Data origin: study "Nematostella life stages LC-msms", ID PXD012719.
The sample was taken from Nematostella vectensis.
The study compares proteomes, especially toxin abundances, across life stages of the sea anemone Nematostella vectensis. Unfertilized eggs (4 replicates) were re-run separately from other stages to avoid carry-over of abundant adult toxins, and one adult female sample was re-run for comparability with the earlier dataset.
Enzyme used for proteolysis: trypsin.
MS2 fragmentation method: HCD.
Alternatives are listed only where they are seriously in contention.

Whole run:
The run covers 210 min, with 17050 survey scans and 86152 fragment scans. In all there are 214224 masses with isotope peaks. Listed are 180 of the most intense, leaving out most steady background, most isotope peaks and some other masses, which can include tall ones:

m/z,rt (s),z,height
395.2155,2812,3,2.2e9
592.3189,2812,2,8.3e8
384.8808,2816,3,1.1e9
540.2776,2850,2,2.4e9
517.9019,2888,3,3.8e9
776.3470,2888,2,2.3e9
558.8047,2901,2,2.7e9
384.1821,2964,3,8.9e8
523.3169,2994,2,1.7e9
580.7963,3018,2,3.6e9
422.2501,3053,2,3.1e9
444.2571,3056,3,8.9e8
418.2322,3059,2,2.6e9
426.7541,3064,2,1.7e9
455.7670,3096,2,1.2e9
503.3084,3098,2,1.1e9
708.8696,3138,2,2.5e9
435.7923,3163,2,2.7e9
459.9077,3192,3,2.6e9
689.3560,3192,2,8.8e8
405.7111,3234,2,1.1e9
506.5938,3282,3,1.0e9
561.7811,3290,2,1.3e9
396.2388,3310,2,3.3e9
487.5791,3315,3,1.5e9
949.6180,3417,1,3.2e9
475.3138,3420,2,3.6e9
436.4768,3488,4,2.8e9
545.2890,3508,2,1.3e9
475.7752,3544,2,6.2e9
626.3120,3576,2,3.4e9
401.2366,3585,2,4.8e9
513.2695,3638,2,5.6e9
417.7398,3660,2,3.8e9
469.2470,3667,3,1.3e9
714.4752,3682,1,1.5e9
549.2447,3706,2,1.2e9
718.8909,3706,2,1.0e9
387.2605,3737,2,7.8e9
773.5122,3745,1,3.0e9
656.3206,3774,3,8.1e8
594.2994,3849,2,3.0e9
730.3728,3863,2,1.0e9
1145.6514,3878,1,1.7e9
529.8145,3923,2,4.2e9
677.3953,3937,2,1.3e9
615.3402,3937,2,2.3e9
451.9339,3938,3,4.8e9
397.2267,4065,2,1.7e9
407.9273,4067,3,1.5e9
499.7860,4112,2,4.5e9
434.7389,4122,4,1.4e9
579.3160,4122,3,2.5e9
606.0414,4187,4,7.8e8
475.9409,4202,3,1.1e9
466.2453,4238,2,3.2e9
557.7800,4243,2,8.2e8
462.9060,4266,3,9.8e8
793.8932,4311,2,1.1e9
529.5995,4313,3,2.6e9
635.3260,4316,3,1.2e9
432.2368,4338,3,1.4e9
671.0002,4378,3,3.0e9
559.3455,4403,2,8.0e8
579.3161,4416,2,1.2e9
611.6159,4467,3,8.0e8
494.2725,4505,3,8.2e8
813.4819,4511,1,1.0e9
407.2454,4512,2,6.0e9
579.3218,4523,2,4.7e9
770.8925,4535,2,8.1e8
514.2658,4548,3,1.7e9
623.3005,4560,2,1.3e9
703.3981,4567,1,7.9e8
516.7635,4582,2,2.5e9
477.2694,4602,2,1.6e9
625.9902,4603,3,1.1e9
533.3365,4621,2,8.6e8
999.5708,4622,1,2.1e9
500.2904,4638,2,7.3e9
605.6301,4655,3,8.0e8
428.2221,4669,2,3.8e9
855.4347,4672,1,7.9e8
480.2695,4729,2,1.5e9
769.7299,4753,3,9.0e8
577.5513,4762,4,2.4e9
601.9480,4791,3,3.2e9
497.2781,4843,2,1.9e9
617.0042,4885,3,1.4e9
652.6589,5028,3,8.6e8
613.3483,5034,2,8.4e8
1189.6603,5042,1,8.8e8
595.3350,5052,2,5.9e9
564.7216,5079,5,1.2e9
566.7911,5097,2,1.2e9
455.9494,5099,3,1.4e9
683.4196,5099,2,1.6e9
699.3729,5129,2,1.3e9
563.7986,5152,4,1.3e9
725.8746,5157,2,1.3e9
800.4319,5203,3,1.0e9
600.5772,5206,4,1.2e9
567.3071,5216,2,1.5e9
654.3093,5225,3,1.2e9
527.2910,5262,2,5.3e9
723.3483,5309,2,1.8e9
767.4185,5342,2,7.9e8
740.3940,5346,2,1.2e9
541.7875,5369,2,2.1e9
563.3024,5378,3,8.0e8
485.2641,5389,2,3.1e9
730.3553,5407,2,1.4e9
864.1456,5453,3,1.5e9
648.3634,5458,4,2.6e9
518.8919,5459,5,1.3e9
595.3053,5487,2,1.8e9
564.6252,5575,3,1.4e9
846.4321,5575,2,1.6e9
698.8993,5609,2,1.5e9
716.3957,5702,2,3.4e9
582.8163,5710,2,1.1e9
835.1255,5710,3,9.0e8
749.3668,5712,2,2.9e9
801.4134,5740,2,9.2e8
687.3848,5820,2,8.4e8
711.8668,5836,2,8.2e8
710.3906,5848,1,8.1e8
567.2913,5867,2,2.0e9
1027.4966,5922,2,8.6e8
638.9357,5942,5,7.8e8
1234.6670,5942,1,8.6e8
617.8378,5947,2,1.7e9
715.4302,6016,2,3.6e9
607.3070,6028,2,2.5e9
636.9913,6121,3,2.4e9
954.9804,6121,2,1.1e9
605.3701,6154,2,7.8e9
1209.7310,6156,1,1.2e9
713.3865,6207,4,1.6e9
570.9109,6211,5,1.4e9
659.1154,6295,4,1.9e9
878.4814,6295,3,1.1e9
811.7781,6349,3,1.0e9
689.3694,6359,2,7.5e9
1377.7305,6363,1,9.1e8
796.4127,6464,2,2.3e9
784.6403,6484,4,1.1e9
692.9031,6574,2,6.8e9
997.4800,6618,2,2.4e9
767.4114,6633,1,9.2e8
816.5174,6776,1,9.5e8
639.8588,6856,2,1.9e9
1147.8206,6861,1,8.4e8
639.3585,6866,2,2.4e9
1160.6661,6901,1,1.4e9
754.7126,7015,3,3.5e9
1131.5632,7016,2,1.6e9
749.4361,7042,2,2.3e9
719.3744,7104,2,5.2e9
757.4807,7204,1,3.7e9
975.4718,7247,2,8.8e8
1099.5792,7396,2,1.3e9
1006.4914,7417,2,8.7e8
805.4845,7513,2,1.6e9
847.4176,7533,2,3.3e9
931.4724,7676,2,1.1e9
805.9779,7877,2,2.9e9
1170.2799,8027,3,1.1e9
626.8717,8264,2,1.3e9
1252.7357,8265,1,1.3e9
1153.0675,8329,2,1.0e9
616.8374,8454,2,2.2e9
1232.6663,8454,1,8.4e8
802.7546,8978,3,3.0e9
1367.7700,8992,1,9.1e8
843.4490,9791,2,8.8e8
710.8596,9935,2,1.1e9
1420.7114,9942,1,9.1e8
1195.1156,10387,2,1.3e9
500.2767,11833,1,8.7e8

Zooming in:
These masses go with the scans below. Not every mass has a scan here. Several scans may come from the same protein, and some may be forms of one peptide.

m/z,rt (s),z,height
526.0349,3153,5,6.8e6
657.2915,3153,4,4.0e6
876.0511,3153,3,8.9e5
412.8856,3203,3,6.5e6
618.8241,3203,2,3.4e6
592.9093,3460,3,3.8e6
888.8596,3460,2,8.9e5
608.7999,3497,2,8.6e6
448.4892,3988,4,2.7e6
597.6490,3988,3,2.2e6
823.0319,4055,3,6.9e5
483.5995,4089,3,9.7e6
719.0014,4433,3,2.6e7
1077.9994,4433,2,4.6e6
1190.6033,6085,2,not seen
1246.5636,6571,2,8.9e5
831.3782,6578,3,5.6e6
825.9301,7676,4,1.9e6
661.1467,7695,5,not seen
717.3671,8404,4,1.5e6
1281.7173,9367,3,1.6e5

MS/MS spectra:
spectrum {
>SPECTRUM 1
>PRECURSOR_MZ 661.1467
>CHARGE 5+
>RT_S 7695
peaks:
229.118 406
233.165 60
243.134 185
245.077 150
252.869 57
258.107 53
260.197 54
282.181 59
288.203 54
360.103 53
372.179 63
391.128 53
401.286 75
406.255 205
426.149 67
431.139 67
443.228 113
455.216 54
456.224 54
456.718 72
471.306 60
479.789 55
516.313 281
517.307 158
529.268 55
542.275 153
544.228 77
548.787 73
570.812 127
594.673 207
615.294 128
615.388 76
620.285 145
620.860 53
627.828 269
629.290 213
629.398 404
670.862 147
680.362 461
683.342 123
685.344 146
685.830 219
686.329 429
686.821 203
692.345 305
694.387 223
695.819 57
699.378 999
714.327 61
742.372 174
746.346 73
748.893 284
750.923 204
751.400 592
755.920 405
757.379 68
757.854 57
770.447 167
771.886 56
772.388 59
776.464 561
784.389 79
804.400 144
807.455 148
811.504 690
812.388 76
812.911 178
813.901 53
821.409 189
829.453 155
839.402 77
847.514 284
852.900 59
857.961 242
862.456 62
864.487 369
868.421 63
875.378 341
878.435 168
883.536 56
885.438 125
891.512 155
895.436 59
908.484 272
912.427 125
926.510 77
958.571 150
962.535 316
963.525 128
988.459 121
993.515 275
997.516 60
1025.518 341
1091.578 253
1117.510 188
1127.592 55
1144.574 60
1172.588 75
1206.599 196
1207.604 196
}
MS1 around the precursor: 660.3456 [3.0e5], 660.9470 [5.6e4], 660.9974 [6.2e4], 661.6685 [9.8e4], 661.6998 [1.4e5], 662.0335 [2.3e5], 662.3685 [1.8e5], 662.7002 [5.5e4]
What each peak is:
229.118,b5^3+
456.224,b7^2+
570.812,y9^2+
620.285,b10-H2O^2+
629.290,b10^2+
670.862,y11^2+
685.344,b5
685.830,b11^2+
686.329,b11^2+ isotope
699.378,y12^2+
742.372,b12^2+
755.920,y13^2+
784.389,b13-NH3^2+
812.388,b14-H2O^2+
821.409,b14^2+
829.453,y14^2+
857.961,y15^2+
908.484,y16^2+
1127.592,b20-H2O^2+
Rank 1: YLRDHPEVSC(cam)LLTGFLGSILQERPENVR selected as M+3 (highly likely)

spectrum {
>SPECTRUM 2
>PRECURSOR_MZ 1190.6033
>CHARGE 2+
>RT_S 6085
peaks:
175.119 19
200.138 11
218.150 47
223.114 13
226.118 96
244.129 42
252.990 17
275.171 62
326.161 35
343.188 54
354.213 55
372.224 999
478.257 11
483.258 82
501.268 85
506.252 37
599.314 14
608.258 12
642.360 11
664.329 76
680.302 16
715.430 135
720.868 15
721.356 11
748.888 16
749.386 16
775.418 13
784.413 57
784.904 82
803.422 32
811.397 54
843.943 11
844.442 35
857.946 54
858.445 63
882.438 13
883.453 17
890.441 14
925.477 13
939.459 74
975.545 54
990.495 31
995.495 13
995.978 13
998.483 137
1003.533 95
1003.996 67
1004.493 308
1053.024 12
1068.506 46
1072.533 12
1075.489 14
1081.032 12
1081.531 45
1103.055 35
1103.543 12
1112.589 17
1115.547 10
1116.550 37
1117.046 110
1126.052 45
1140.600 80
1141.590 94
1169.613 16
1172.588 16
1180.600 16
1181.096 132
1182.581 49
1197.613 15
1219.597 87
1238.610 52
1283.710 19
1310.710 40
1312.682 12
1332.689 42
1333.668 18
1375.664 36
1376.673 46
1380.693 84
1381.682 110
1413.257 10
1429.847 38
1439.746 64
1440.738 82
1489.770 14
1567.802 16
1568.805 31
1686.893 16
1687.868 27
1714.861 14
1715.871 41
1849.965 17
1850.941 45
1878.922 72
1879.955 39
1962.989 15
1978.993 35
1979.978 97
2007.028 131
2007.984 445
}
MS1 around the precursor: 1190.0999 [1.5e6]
What each peak is:
200.138,y2-H2O
218.150,y2
226.118,int PGA
275.171,y3
326.161,b2-NH3
343.188,b2
354.213,y4-H2O
372.224,y4
478.257,a3
483.258,y5-H2O
501.268,y5
506.252,b3
599.314,b10^2+
664.329,y6
748.888,b13^2+
749.386,b13^2+ isotope
784.413,b14^2+
803.422,b6
811.397,y7
857.946,b15^2+
858.445,b15^2+ isotope
882.438,y8
890.441,b7
939.459,y9
975.545,a8
995.495,b17-NH3^2+
1003.533,b8
1003.996,b17^2+
1004.493,b17^2+ isotope
1068.506,y10
1072.533,b19-NH3^2+
1081.032,b19^2+
1081.531,b19^2+ isotope
1116.550,b20^2+
1117.046,b20^2+ isotope
1140.600,b9
1180.600,precursor-H2O^2+
1181.096,precursor-NH3^2+
1197.613,b10
1238.610,y12
1310.710,b11
1375.664,y13
1376.673,y13 isotope
1439.746,b12
1440.738,b12 isotope
1567.802,b14
1568.805,b14 isotope
1714.861,b15
1715.871,b15 isotope
Rank 1: WRYPSLSIHGIEGAFYEPGAK selected as M+2 (almost certain)

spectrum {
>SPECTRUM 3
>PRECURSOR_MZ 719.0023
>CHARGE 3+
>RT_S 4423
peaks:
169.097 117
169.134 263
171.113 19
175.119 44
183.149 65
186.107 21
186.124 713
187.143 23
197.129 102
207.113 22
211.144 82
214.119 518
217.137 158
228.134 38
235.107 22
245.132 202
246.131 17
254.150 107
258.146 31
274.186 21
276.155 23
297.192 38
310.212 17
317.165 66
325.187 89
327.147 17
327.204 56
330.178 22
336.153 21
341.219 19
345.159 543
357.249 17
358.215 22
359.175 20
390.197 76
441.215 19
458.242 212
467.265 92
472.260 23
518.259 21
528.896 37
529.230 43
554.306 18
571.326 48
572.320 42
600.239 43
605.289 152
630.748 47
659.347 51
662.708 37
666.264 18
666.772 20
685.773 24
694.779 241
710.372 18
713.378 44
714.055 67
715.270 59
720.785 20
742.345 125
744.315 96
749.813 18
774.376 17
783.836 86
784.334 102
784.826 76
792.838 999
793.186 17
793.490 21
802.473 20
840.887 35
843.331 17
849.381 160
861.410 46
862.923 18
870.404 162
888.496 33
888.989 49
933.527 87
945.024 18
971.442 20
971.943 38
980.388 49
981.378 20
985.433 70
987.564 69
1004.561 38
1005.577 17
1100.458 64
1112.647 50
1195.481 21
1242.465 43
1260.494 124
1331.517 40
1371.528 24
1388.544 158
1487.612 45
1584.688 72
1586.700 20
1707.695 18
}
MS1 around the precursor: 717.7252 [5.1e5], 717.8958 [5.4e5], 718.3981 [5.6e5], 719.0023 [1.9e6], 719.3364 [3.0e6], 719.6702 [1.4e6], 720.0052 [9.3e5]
What each peak is:
169.134,int PV-CO
183.149,int LP-CO
186.124,a2
197.129,int PV
211.144,int LP
214.119,b2
217.137,int ML-CO
228.134,int VGA
245.132,int ML
254.150,int PVG
258.146,y2-H2O
276.155,y2
310.212,int LPV
317.165,a3
325.187,int PVGA
327.147,b3-H2O
345.159,b3
358.215,int MLL
390.197,y3
441.215,b4-NH3
458.242,b4
518.259,y4
554.306,b5-NH3
571.326,b5
605.289,y5
630.748,y11^2+
666.264,y12^2+
666.772,y12^2+ isotope
685.773,y13-H2O^2+
694.779,y13^2+
742.345,y6
744.315,y14^2+
783.836,y15-H2O^2+
784.334,y15-H2O^2+ isotope
792.838,y15^2+
849.381,y16^2+
870.404,y8
971.442,y18^2+
971.943,y18^2+ isotope
985.433,y9
1100.458,y10
1260.494,y11
1331.517,y12
1371.528,y13-NH3
1388.544,y13
1487.612,y14
Rank 1: NVMLLPVGAC(cam)DDGAHSQNEK (almost certain)

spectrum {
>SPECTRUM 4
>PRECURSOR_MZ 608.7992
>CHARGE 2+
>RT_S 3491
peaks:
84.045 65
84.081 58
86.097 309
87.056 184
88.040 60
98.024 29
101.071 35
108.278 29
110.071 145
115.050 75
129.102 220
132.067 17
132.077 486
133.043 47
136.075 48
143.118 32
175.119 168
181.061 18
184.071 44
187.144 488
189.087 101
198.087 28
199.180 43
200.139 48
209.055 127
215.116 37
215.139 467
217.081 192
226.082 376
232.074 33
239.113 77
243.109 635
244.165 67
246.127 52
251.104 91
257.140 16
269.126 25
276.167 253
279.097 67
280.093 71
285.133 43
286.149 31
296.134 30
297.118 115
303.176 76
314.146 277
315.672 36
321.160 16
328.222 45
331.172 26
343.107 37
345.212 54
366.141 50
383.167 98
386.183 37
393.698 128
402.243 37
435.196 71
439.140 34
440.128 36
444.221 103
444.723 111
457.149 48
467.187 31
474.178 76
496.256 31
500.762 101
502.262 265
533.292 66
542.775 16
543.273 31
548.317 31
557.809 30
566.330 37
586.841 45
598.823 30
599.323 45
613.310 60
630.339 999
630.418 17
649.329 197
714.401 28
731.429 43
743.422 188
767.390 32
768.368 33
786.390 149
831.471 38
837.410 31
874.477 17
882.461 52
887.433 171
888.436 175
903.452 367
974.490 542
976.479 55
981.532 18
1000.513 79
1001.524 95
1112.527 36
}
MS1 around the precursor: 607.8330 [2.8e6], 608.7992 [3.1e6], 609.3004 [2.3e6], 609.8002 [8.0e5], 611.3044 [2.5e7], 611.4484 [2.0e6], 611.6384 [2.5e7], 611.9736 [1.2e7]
What each peak is:
84.045,immonium Q-NH3
86.097,immonium L/I
87.056,a1
101.071,immonium Q
133.043,immonium C(cam)
175.119,y1
215.116,a2
226.082,b2-NH3
232.074,int AC(cam)
243.109,b2
286.149,a3
296.134,b3-H2O
297.118,b3-NH3
303.176,y2
314.146,b3
315.672,y5^2+
402.243,y3
457.149,b4-NH3
474.178,b4
533.292,y4
613.310,y5-NH3
630.339,y5
743.422,y6
903.452,y7
974.490,y8
Rank 1: NQAC(cam)IPMVQR (almost certain)
Probable co-eluting peptide: TLITHFPETR [z=2] - b2 215.139, y2 276.167, b3 328.222, y4 502.262, b5 566.330, y5 649.329, y6 786.390, y7 887.433, y8 1000.513

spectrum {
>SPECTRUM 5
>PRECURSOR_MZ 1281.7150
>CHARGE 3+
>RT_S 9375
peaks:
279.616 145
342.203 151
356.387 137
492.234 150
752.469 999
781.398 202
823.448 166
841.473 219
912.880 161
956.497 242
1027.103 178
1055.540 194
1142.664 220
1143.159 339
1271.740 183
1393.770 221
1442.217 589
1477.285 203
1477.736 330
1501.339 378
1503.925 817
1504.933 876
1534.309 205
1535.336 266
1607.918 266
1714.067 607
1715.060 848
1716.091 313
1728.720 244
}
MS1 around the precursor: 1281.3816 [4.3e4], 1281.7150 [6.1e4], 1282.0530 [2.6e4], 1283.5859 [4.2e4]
What each peak is:
342.203,int VEL
752.469,y15^2+
823.448,b8-H2O
841.473,b8
956.497,b9
1142.664,y23^2+
1143.159,y23^2+ isotope
1503.925,y15
1504.933,y15 isotope
1714.067,y17
1715.060,y17 isotope
Rank 1: LGTEVELVDVGTETLPDGSTLPLPPVLLGILGSNPAKK selected as M+3 (about even)

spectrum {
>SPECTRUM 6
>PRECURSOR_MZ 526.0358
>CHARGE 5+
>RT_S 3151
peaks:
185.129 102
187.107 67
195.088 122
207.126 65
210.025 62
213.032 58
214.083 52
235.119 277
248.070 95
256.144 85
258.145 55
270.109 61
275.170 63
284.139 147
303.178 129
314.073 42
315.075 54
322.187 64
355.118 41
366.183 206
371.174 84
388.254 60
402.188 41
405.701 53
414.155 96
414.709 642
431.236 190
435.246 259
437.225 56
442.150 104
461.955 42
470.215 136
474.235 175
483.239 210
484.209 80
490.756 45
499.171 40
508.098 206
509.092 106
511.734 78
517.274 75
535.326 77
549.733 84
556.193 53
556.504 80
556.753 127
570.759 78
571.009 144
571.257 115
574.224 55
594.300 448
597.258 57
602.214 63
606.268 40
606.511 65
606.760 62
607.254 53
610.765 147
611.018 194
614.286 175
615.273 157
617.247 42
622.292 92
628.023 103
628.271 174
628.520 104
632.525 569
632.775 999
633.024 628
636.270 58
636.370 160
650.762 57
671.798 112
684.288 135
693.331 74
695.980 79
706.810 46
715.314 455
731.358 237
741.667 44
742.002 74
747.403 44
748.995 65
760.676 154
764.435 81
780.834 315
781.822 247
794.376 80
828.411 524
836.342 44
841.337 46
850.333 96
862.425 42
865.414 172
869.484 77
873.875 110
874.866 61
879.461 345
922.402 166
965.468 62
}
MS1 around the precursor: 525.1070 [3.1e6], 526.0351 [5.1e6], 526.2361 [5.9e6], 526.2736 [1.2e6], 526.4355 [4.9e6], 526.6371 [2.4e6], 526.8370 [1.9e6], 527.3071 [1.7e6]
What each peak is:
187.107,b2
303.178,y3
355.118,int C(cam)GH
366.183,y6^2+
414.709,y7^2+
431.236,y4
442.150,int SC(cam)GH
483.239,y8^2+
594.300,y5
614.286,y10^2+
615.273,y15^3+
671.798,y11^2+
695.980,y18^3+
715.314,y12^2+
731.358,y6
741.667,y19^3+
742.002,y19^3+ isotope
760.676,y20^3+
780.834,y13^2+
828.411,y7
873.875,y14^2+
922.402,y15^2+
965.468,y8
Rank 1: VSC(cam)GHGGKPWMSDFDHPHYQAGR (almost certain)

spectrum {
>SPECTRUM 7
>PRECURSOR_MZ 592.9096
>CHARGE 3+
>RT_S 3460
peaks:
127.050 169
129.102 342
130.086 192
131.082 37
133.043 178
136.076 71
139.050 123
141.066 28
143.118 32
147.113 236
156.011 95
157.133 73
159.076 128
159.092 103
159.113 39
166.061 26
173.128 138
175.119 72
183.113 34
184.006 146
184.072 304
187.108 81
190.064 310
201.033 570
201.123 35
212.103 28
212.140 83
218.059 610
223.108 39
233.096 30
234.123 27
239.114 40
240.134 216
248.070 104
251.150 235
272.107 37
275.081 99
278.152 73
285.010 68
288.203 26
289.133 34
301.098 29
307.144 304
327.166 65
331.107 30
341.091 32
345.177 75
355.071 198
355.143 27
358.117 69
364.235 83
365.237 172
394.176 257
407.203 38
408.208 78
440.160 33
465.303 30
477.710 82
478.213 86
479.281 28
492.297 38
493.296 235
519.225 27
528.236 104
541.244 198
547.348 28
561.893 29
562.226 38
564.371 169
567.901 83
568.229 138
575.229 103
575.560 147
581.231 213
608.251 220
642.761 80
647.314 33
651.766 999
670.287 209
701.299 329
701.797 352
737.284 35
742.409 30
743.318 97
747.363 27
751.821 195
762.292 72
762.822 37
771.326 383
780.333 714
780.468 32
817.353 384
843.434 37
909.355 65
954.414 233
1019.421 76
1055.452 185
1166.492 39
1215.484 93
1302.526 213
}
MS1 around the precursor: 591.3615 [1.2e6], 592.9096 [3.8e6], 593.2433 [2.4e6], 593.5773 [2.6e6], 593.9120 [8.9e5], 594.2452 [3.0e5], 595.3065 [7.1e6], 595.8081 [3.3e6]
What each peak is:
129.102,y1-H2O
130.086,y1-NH3
131.082,int GT-CO
133.043,immonium C(cam)
141.066,int GT-H2O
147.113,y1
159.076,int GT
159.113,int VS-CO
173.128,int TV-CO
183.113,int TV-H2O
187.108,int VS
190.064,a2
201.123,int TV
218.059,b2
239.114,int TH
248.070,int SC(cam)
275.081,b3
289.133,y2-H2O
307.144,y2
345.177,int GTVS
358.117,b4-H2O
394.176,y3
477.710,y7^2+
478.213,y7^2+ isotope
519.225,y8-H2O^2+
528.236,y8^2+
541.244,y4
562.226,b6
608.251,y9^2+
642.761,y10-H2O^2+
651.766,y10^2+
670.287,y5
701.299,y11^2+
701.797,y11^2+ isotope
751.821,y12^2+
771.326,y13-H2O^2+
780.333,y13^2+
817.353,y6
954.414,y7
1055.452,y8
1215.484,y9
1302.526,y10
Rank 1: GC(cam)GTVSC(cam)THFEFSC(cam)K (almost certain)

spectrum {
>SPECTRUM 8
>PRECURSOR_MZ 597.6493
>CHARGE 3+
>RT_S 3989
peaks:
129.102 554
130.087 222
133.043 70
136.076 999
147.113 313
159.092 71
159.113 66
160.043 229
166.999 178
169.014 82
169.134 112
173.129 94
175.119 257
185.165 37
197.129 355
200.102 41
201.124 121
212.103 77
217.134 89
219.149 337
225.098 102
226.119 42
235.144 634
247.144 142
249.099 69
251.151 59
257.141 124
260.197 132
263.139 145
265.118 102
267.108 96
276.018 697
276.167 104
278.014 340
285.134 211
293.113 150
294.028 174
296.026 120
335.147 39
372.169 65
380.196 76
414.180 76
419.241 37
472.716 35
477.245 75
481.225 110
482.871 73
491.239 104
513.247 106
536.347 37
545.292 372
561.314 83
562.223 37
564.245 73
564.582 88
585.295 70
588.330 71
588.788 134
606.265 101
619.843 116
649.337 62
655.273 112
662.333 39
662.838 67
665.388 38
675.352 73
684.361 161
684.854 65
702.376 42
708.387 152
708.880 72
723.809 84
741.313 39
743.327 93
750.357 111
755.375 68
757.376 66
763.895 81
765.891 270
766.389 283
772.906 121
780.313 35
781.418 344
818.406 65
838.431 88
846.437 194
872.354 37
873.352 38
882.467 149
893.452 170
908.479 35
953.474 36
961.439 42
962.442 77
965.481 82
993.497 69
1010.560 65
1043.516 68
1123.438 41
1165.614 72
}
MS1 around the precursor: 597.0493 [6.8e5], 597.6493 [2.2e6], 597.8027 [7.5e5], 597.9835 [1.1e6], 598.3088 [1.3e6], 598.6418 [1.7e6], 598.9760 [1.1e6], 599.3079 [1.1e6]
What each peak is:
129.102,y1-H2O
130.087,y1-NH3
136.076,immonium Y
147.113,y1
219.149,a2
247.144,b2
260.197,y2
380.196,int EHI
414.180,int FEH
513.247,b4
536.347,y4
665.388,y5
684.854,b11^2+
708.387,y11^2+
755.375,b6
757.376,b12-H2O^2+
763.895,y12-H2O^2+
766.389,b12^2+
772.906,y12^2+
846.437,y13^2+
908.479,y7
1165.614,y9
Rank 1: VFEHIEKNEELYIK (almost certain)

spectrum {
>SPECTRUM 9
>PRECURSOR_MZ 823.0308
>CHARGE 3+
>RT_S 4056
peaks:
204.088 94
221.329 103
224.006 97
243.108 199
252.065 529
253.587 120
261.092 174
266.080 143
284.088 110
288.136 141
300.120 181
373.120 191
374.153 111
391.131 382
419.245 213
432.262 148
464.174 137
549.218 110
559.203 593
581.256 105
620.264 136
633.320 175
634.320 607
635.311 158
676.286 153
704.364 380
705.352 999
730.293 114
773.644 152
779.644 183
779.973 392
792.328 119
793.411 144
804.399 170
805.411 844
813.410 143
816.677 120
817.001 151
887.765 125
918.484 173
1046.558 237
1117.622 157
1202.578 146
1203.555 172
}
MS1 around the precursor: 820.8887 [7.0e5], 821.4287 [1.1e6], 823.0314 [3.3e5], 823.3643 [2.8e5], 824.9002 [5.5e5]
What each peak is:
243.108,b2
374.153,b3
633.320,y5
704.364,y6
805.411,y7
918.484,y8
1046.558,y10
Rank 1: NQMC(cam)GISGSEGNDAGALTAEQQTK (highly likely)

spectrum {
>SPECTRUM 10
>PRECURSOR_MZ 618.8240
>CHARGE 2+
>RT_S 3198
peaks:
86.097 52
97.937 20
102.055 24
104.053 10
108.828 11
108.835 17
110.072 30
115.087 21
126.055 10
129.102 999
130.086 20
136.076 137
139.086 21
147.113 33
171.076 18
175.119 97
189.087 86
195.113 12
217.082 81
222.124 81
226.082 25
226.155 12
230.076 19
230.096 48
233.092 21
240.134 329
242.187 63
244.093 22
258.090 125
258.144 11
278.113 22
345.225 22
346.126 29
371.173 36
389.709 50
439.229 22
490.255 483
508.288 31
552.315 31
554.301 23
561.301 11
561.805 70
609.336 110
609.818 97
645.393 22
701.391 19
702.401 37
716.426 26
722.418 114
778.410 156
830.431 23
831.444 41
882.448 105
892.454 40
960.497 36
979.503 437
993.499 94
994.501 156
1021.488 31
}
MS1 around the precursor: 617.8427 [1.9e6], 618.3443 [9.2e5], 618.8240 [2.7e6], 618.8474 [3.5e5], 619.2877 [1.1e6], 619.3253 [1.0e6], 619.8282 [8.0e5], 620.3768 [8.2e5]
What each peak is:
86.097,immonium L/I
102.055,a1
136.076,immonium Y
175.119,y1
226.155,int KP
230.096,int PC(cam)-CO
240.134,b2-H2O
258.090,int PC(cam)
258.144,b2
345.225,y3
371.173,int PC(cam)I
490.255,y8^2+
508.288,y4
554.301,y9^2+
609.336,y5
609.818,precursor-H2O^2+
722.418,y6
882.448,y7
979.503,y8
Rank 1: EKPC(cam)ITYGLR (almost certain)

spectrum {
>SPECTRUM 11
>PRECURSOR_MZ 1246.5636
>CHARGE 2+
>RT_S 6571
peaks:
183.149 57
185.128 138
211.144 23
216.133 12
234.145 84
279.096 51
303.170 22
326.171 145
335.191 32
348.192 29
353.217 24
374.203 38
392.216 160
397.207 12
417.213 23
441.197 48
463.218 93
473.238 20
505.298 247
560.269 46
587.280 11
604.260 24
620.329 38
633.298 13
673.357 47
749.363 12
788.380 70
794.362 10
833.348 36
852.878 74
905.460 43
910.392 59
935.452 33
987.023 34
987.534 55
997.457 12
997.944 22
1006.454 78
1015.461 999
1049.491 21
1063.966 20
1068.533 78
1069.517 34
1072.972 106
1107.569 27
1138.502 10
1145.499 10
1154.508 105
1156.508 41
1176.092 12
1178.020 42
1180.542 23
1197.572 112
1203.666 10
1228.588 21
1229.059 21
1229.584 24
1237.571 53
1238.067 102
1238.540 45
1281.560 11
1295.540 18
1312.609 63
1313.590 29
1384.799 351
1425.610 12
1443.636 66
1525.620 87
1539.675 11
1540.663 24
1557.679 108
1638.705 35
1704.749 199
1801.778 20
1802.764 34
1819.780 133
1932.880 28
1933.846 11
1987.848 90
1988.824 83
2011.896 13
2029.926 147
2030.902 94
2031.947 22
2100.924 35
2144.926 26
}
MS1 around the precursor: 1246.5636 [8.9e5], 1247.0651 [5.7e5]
What each peak is:
183.149,int PI-CO
185.128,b2
211.144,int PI
216.133,y2-H2O
234.145,y2
279.096,int YD
326.171,int DPI
335.191,y3
348.192,b3
374.203,y4-H2O
392.216,y4
441.197,int DPID
463.218,b4
473.238,int PIDF
505.298,y5
560.269,b5
587.280,int PIDFN
620.329,y6
673.357,b6
749.363,y7
788.380,b7
852.878,y14^2+
905.460,y8
910.392,y15^2+
935.452,b8
1006.454,y17-H2O^2+
1015.461,y17^2+
1049.491,b9
1063.966,y18-H2O^2+
1068.533,y9
1072.972,y18^2+
1145.499,y19-H2O^2+
1154.508,y19^2+
1180.542,b10
1197.572,y10
1237.571,precursor-H2O^2+
1238.067,precursor-NH3^2+
1295.540,b11
1312.609,y11
1425.610,y12-H2O
1443.636,y12
1539.675,y13-H2O
1540.663,y13-NH3
1557.679,y13
1704.749,y14
1801.778,y15-H2O
1802.764,y15-NH3
1819.780,y15
1932.880,y16
1987.848,b16
2011.896,y17-H2O
2029.926,y17
2100.924,b17
2144.926,y18
Rank 1: ALYDPIDFNMDEYREDIGTSK (almost certain)

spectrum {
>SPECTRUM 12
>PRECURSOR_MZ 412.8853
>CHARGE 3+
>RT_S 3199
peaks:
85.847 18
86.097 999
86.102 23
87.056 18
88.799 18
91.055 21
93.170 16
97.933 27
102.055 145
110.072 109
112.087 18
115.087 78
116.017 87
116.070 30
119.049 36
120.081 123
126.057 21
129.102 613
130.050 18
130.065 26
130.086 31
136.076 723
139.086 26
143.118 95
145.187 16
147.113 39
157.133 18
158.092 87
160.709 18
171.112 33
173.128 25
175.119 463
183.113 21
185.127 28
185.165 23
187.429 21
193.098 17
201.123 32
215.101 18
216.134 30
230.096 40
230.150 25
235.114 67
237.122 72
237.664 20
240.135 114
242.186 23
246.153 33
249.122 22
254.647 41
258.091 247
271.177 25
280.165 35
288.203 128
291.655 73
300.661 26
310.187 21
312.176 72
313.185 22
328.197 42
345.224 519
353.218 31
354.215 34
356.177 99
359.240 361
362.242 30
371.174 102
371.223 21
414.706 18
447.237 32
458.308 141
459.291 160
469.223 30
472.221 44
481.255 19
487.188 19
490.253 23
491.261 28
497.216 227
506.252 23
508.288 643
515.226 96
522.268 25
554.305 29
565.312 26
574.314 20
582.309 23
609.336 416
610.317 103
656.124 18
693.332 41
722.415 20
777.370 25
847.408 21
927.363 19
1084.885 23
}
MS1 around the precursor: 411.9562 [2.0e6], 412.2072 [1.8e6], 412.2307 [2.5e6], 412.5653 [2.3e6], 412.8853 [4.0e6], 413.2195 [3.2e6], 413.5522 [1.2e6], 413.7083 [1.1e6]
Same neutral mass as scan 10, in a different charge state and at about the same time. Shared peaks include that scan's y1, y3, y4, y5, y6, y8^2+ and y9^2+.
What each peak is:
86.097,immonium L/I
102.055,a1
112.087,immonium R-NH3
136.076,immonium Y
143.118,int GL-CO
158.092,y1-NH3
171.112,int GL
175.119,y1
230.096,int PC(cam)-CO
230.150,a2
240.135,b2-H2O
254.647,y4^2+
258.091,int PC(cam)
271.177,y2-NH3
288.203,y2
328.197,y3-NH3
345.224,y3
356.177,b6-H2O^2+
371.174,int PC(cam)I
472.221,int PC(cam)IT
481.255,y8-H2O^2+
490.253,y8^2+
491.261,y4-NH3
497.216,b4-H2O
508.288,y4
515.226,b4
554.305,y9^2+
609.336,y5
722.415,y6
Rank 1: EKPC(cam)ITYGLR (almost certain)

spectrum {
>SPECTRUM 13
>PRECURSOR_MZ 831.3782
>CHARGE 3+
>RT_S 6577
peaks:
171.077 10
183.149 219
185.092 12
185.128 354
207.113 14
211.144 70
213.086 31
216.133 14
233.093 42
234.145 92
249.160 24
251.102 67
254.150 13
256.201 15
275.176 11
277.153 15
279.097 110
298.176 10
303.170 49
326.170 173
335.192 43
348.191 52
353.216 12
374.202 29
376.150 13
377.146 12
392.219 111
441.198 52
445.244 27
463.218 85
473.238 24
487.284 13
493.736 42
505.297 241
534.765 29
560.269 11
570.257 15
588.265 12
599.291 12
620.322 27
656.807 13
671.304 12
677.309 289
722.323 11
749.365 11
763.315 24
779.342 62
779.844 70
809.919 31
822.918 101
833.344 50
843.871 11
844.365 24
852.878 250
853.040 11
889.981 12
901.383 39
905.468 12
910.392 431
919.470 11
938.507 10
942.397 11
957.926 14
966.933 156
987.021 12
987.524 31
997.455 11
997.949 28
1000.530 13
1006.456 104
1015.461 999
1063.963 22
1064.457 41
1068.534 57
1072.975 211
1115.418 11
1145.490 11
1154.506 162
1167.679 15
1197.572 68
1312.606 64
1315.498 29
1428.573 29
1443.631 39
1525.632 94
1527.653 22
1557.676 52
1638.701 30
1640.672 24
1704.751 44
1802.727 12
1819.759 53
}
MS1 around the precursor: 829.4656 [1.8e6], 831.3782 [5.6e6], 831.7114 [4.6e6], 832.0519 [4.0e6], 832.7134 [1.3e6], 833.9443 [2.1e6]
Same neutral mass as scan 11, at another charge and at about the same time. Shared peaks include that scan's y12, y13, y14, y14^2+, y15^2+, y17^2+, y18^2+ and y19^2+.
What each peak is:
183.149,int PI-CO
185.092,int DP-CO
185.128,b2
211.144,int PI
213.086,int DP
216.133,y2-H2O
234.145,y2
249.160,int LY-CO
251.102,int YD-CO
277.153,int LY
279.097,int YD
326.170,int DPI
335.192,y3
348.191,b3
374.202,y4-H2O
376.150,int YDP
377.146,int DFN
441.198,int DPID
463.218,b4
473.238,int PIDF
487.284,y5-H2O
505.297,y5
534.765,y9^2+
560.269,b5
599.291,y10^2+
620.322,y6
656.807,y11^2+
722.323,y12^2+
749.365,y7
779.342,y13^2+
779.844,y13^2+ isotope
843.871,y14-H2O^2+
844.365,y14-NH3^2+
852.878,y14^2+
901.383,y15-H2O^2+
905.468,y8
910.392,y15^2+
957.926,y16-H2O^2+
966.933,y16^2+
1006.456,y17-H2O^2+
1015.461,y17^2+
1063.963,y18-H2O^2+
1064.457,y18-NH3^2+
1068.534,y9
1072.975,y18^2+
1154.506,y19^2+
1197.572,y10
1312.606,y11
1443.631,y12
1557.676,y13
1704.751,y14
Rank 1: ALYDPIDFNMDEYREDIGTSK (almost certain)

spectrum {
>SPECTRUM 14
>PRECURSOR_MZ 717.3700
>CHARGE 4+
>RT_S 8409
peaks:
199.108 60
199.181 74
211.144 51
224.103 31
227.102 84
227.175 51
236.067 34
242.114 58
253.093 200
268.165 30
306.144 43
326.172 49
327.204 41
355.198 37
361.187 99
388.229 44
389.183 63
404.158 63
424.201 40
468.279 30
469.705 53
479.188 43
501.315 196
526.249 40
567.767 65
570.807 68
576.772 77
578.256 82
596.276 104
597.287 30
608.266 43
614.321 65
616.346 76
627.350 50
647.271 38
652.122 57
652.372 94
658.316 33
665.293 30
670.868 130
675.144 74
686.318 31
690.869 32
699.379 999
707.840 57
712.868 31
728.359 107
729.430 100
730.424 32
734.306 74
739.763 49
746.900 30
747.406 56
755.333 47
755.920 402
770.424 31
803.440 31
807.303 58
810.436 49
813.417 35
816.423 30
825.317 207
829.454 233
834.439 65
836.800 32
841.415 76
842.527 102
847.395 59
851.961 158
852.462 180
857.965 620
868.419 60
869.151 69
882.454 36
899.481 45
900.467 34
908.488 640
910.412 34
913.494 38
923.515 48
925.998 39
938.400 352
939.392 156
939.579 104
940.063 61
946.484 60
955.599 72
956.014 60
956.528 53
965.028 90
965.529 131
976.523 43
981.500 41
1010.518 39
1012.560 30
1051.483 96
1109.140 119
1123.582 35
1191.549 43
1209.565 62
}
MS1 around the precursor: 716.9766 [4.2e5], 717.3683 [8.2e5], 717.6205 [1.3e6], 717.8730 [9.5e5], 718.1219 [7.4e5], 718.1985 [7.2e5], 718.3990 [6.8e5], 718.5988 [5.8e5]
What each peak is:
199.108,int PE-CO
199.181,int LL-CO
227.102,int PE
227.175,int LL
253.093,b2
306.144,int TGF
326.172,int PEV
388.229,y3
404.158,b7-H2O^2+
469.705,b8^2+
479.188,b4
526.249,b9^2+
567.767,b10-H2O^2+
570.807,y9^2+
576.772,b10^2+
578.256,b5
596.276,b11-H2O^2+
614.321,y5
627.350,y10^2+
647.271,b6-H2O
665.293,b6
670.868,y11^2+
686.318,int PEVSC(cam)L
690.869,y12-NH3^2+
699.379,y12^2+
712.868,precursor-H2O^4+
747.406,y13-NH3^2+
755.920,y13^2+
770.424,y6
807.303,b7-H2O
825.317,b7
829.454,y14^2+
857.965,y15^2+
882.454,y7-NH3
899.481,y7
908.488,y16^2+
910.412,a8
938.400,b8
956.014,y17-H2O^2+
956.528,y17-NH3^2+
965.028,y17^2+
965.529,y17^2+ isotope
1012.560,y18-H2O^2+
1051.483,b9
1123.582,y9-NH3
1191.549,b11-H2O
1209.565,b11
Rank 1: DHPEVSC(cam)LLTGFLGSILQERPENVR (almost certain)

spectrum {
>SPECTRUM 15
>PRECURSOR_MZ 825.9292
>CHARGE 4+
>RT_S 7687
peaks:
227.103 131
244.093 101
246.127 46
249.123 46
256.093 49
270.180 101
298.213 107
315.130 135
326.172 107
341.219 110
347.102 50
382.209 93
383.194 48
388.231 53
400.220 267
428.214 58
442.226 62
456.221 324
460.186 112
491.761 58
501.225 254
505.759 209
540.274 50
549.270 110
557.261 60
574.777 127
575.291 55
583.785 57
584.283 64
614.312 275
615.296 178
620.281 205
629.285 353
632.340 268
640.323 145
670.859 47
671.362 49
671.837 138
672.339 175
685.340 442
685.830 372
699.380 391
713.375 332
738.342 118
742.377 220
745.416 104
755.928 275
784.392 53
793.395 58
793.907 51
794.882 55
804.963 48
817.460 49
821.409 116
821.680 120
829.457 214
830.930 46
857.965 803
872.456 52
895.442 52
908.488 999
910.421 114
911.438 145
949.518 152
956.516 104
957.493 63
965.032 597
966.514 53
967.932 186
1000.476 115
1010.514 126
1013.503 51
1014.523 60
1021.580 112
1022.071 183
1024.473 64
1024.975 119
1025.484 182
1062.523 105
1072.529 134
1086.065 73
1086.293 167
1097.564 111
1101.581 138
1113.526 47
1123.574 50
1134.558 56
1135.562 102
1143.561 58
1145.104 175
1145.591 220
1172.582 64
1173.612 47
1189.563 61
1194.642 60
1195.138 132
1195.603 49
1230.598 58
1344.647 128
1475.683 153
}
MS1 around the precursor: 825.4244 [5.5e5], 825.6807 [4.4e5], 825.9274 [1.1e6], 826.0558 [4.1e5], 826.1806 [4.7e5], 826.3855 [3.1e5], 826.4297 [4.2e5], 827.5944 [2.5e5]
What each peak is:
227.103,int PE
244.093,int EN
326.172,int PEV
383.194,b6-NH3^2+
388.231,y3
456.221,b7^2+
505.759,b8^2+
540.274,b9-H2O^2+
549.270,b9^2+
620.281,b10-H2O^2+
629.285,b10^2+
670.859,y11^2+
671.362,y11^2+ isotope
685.340,b5
685.830,b11^2+
699.380,y12^2+
742.377,b12^2+
755.928,y13^2+
784.392,b13-NH3^2+
821.409,b14^2+
829.457,y14^2+
857.965,y15^2+
908.488,y16^2+
911.438,b7
956.516,y17-NH3^2+
965.032,y17^2+
1010.514,b8
1021.580,y18^2+
1101.581,y19^2+
1123.574,y9-NH3
1145.104,y20^2+
1194.642,y21^2+
1195.138,y21^2+ isotope
Rank 1: YLRDHPEVSC(cam)LLTGFLGSILQERPENVR selected as M+2 (highly likely)

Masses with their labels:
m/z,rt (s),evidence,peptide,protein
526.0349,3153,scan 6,VSC(cam)GHGGKPWMSDFDHPHYQAGR,Peptidase M20 dimerisation domain-containing protein (A7RZC0)
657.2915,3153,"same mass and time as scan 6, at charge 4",VSC(cam)GHGGKPWMSDFDHPHYQAGR,Peptidase M20 dimerisation domain-containing protein (A7RZC0)
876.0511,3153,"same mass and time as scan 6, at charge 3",VSC(cam)GHGGKPWMSDFDHPHYQAGR,Peptidase M20 dimerisation domain-containing protein (A7RZC0)
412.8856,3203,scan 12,EKPC(cam)ITYGLR,Peptidase M20 dimerisation domain-containing protein (A7RZC0)
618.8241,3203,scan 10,EKPC(cam)ITYGLR,Peptidase M20 dimerisation domain-containing protein (A7RZC0)
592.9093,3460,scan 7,GC(cam)GTVSC(cam)THFEFSC(cam)K,Uncharacterized protein (A7RXB7)
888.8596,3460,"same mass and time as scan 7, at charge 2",GC(cam)GTVSC(cam)THFEFSC(cam)K,Uncharacterized protein (A7RXB7)
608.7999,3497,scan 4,NQAC(cam)IPMVQR,Uncharacterized protein (A7RXB7)
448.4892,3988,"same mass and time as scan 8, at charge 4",VFEHIEKNEELYIK,Peptidase M20 dimerisation domain-containing protein (A7RZC0)
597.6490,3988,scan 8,VFEHIEKNEELYIK,Peptidase M20 dimerisation domain-containing protein (A7RZC0)
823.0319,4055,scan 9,NQMC(cam)GISGSEGNDAGALTAEQQTK,RIIa domain-containing protein 1 (A7RSB0)
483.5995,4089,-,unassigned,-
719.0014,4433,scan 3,NVMLLPVGAC(cam)DDGAHSQNEK,Peptidase M20 dimerisation domain-containing protein (A7RZC0)
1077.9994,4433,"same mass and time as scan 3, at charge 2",NVMLLPVGAC(cam)DDGAHSQNEK,Peptidase M20 dimerisation domain-containing protein (A7RZC0)
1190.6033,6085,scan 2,WRYPSLSIHGIEGAFYEPGAK selected as M+2,Peptidase M20 dimerisation domain-containing protein (A7RZC0)
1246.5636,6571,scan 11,ALYDPIDFNMDEYREDIGTSK,Peptidase M20 dimerisation domain-containing protein (A7RZC0)
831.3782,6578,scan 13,ALYDPIDFNMDEYREDIGTSK,Peptidase M20 dimerisation domain-containing protein (A7RZC0)
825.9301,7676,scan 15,YLRDHPEVSC(cam)LLTGFLGSILQERPENVR selected as M+2,RIIa domain-containing protein 1 (A7RSB0)
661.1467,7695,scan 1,YLRDHPEVSC(cam)LLTGFLGSILQERPENVR selected as M+3,RIIa domain-containing protein 1 (A7RSB0)
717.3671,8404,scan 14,DHPEVSC(cam)LLTGFLGSILQERPENVR,RIIa domain-containing protein 1 (A7RSB0)
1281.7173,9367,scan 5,LGTEVELVDVGTETLPDGSTLPLPPVLLGILGSNPAKK selected as M+3 (uncertain),"Peptidase M20 dimerisation domain-containing protein (A7RZC0), if the peptide is right"

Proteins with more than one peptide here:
- Scans 1, 9, 14 and 15: 3 peptides of RIIa domain-containing protein 1 (NEMVEDRAFT_v1g201387, A7RSB0). These scans cover residues 5-28 and 43-70 of its 103 residues.
- Scans 2, 3, 6, 8, 10, 11, 12 and 13: 6 peptides of Peptidase M20 dimerisation domain-containing protein (NEMVEDRAFT_v1g183701, A7RZC0). These scans cover residues 9-22, 204-213, 277-297, 311-331, 378-400 and 433-452 of its 476 residues. Scan 5 may belong here too.
- Scans 4 and 7: 2 peptides of Uncharacterized protein (NEMVEDRAFT_v1g241327, A7RXB7). These scans cover residues 274-298 of its 355 residues.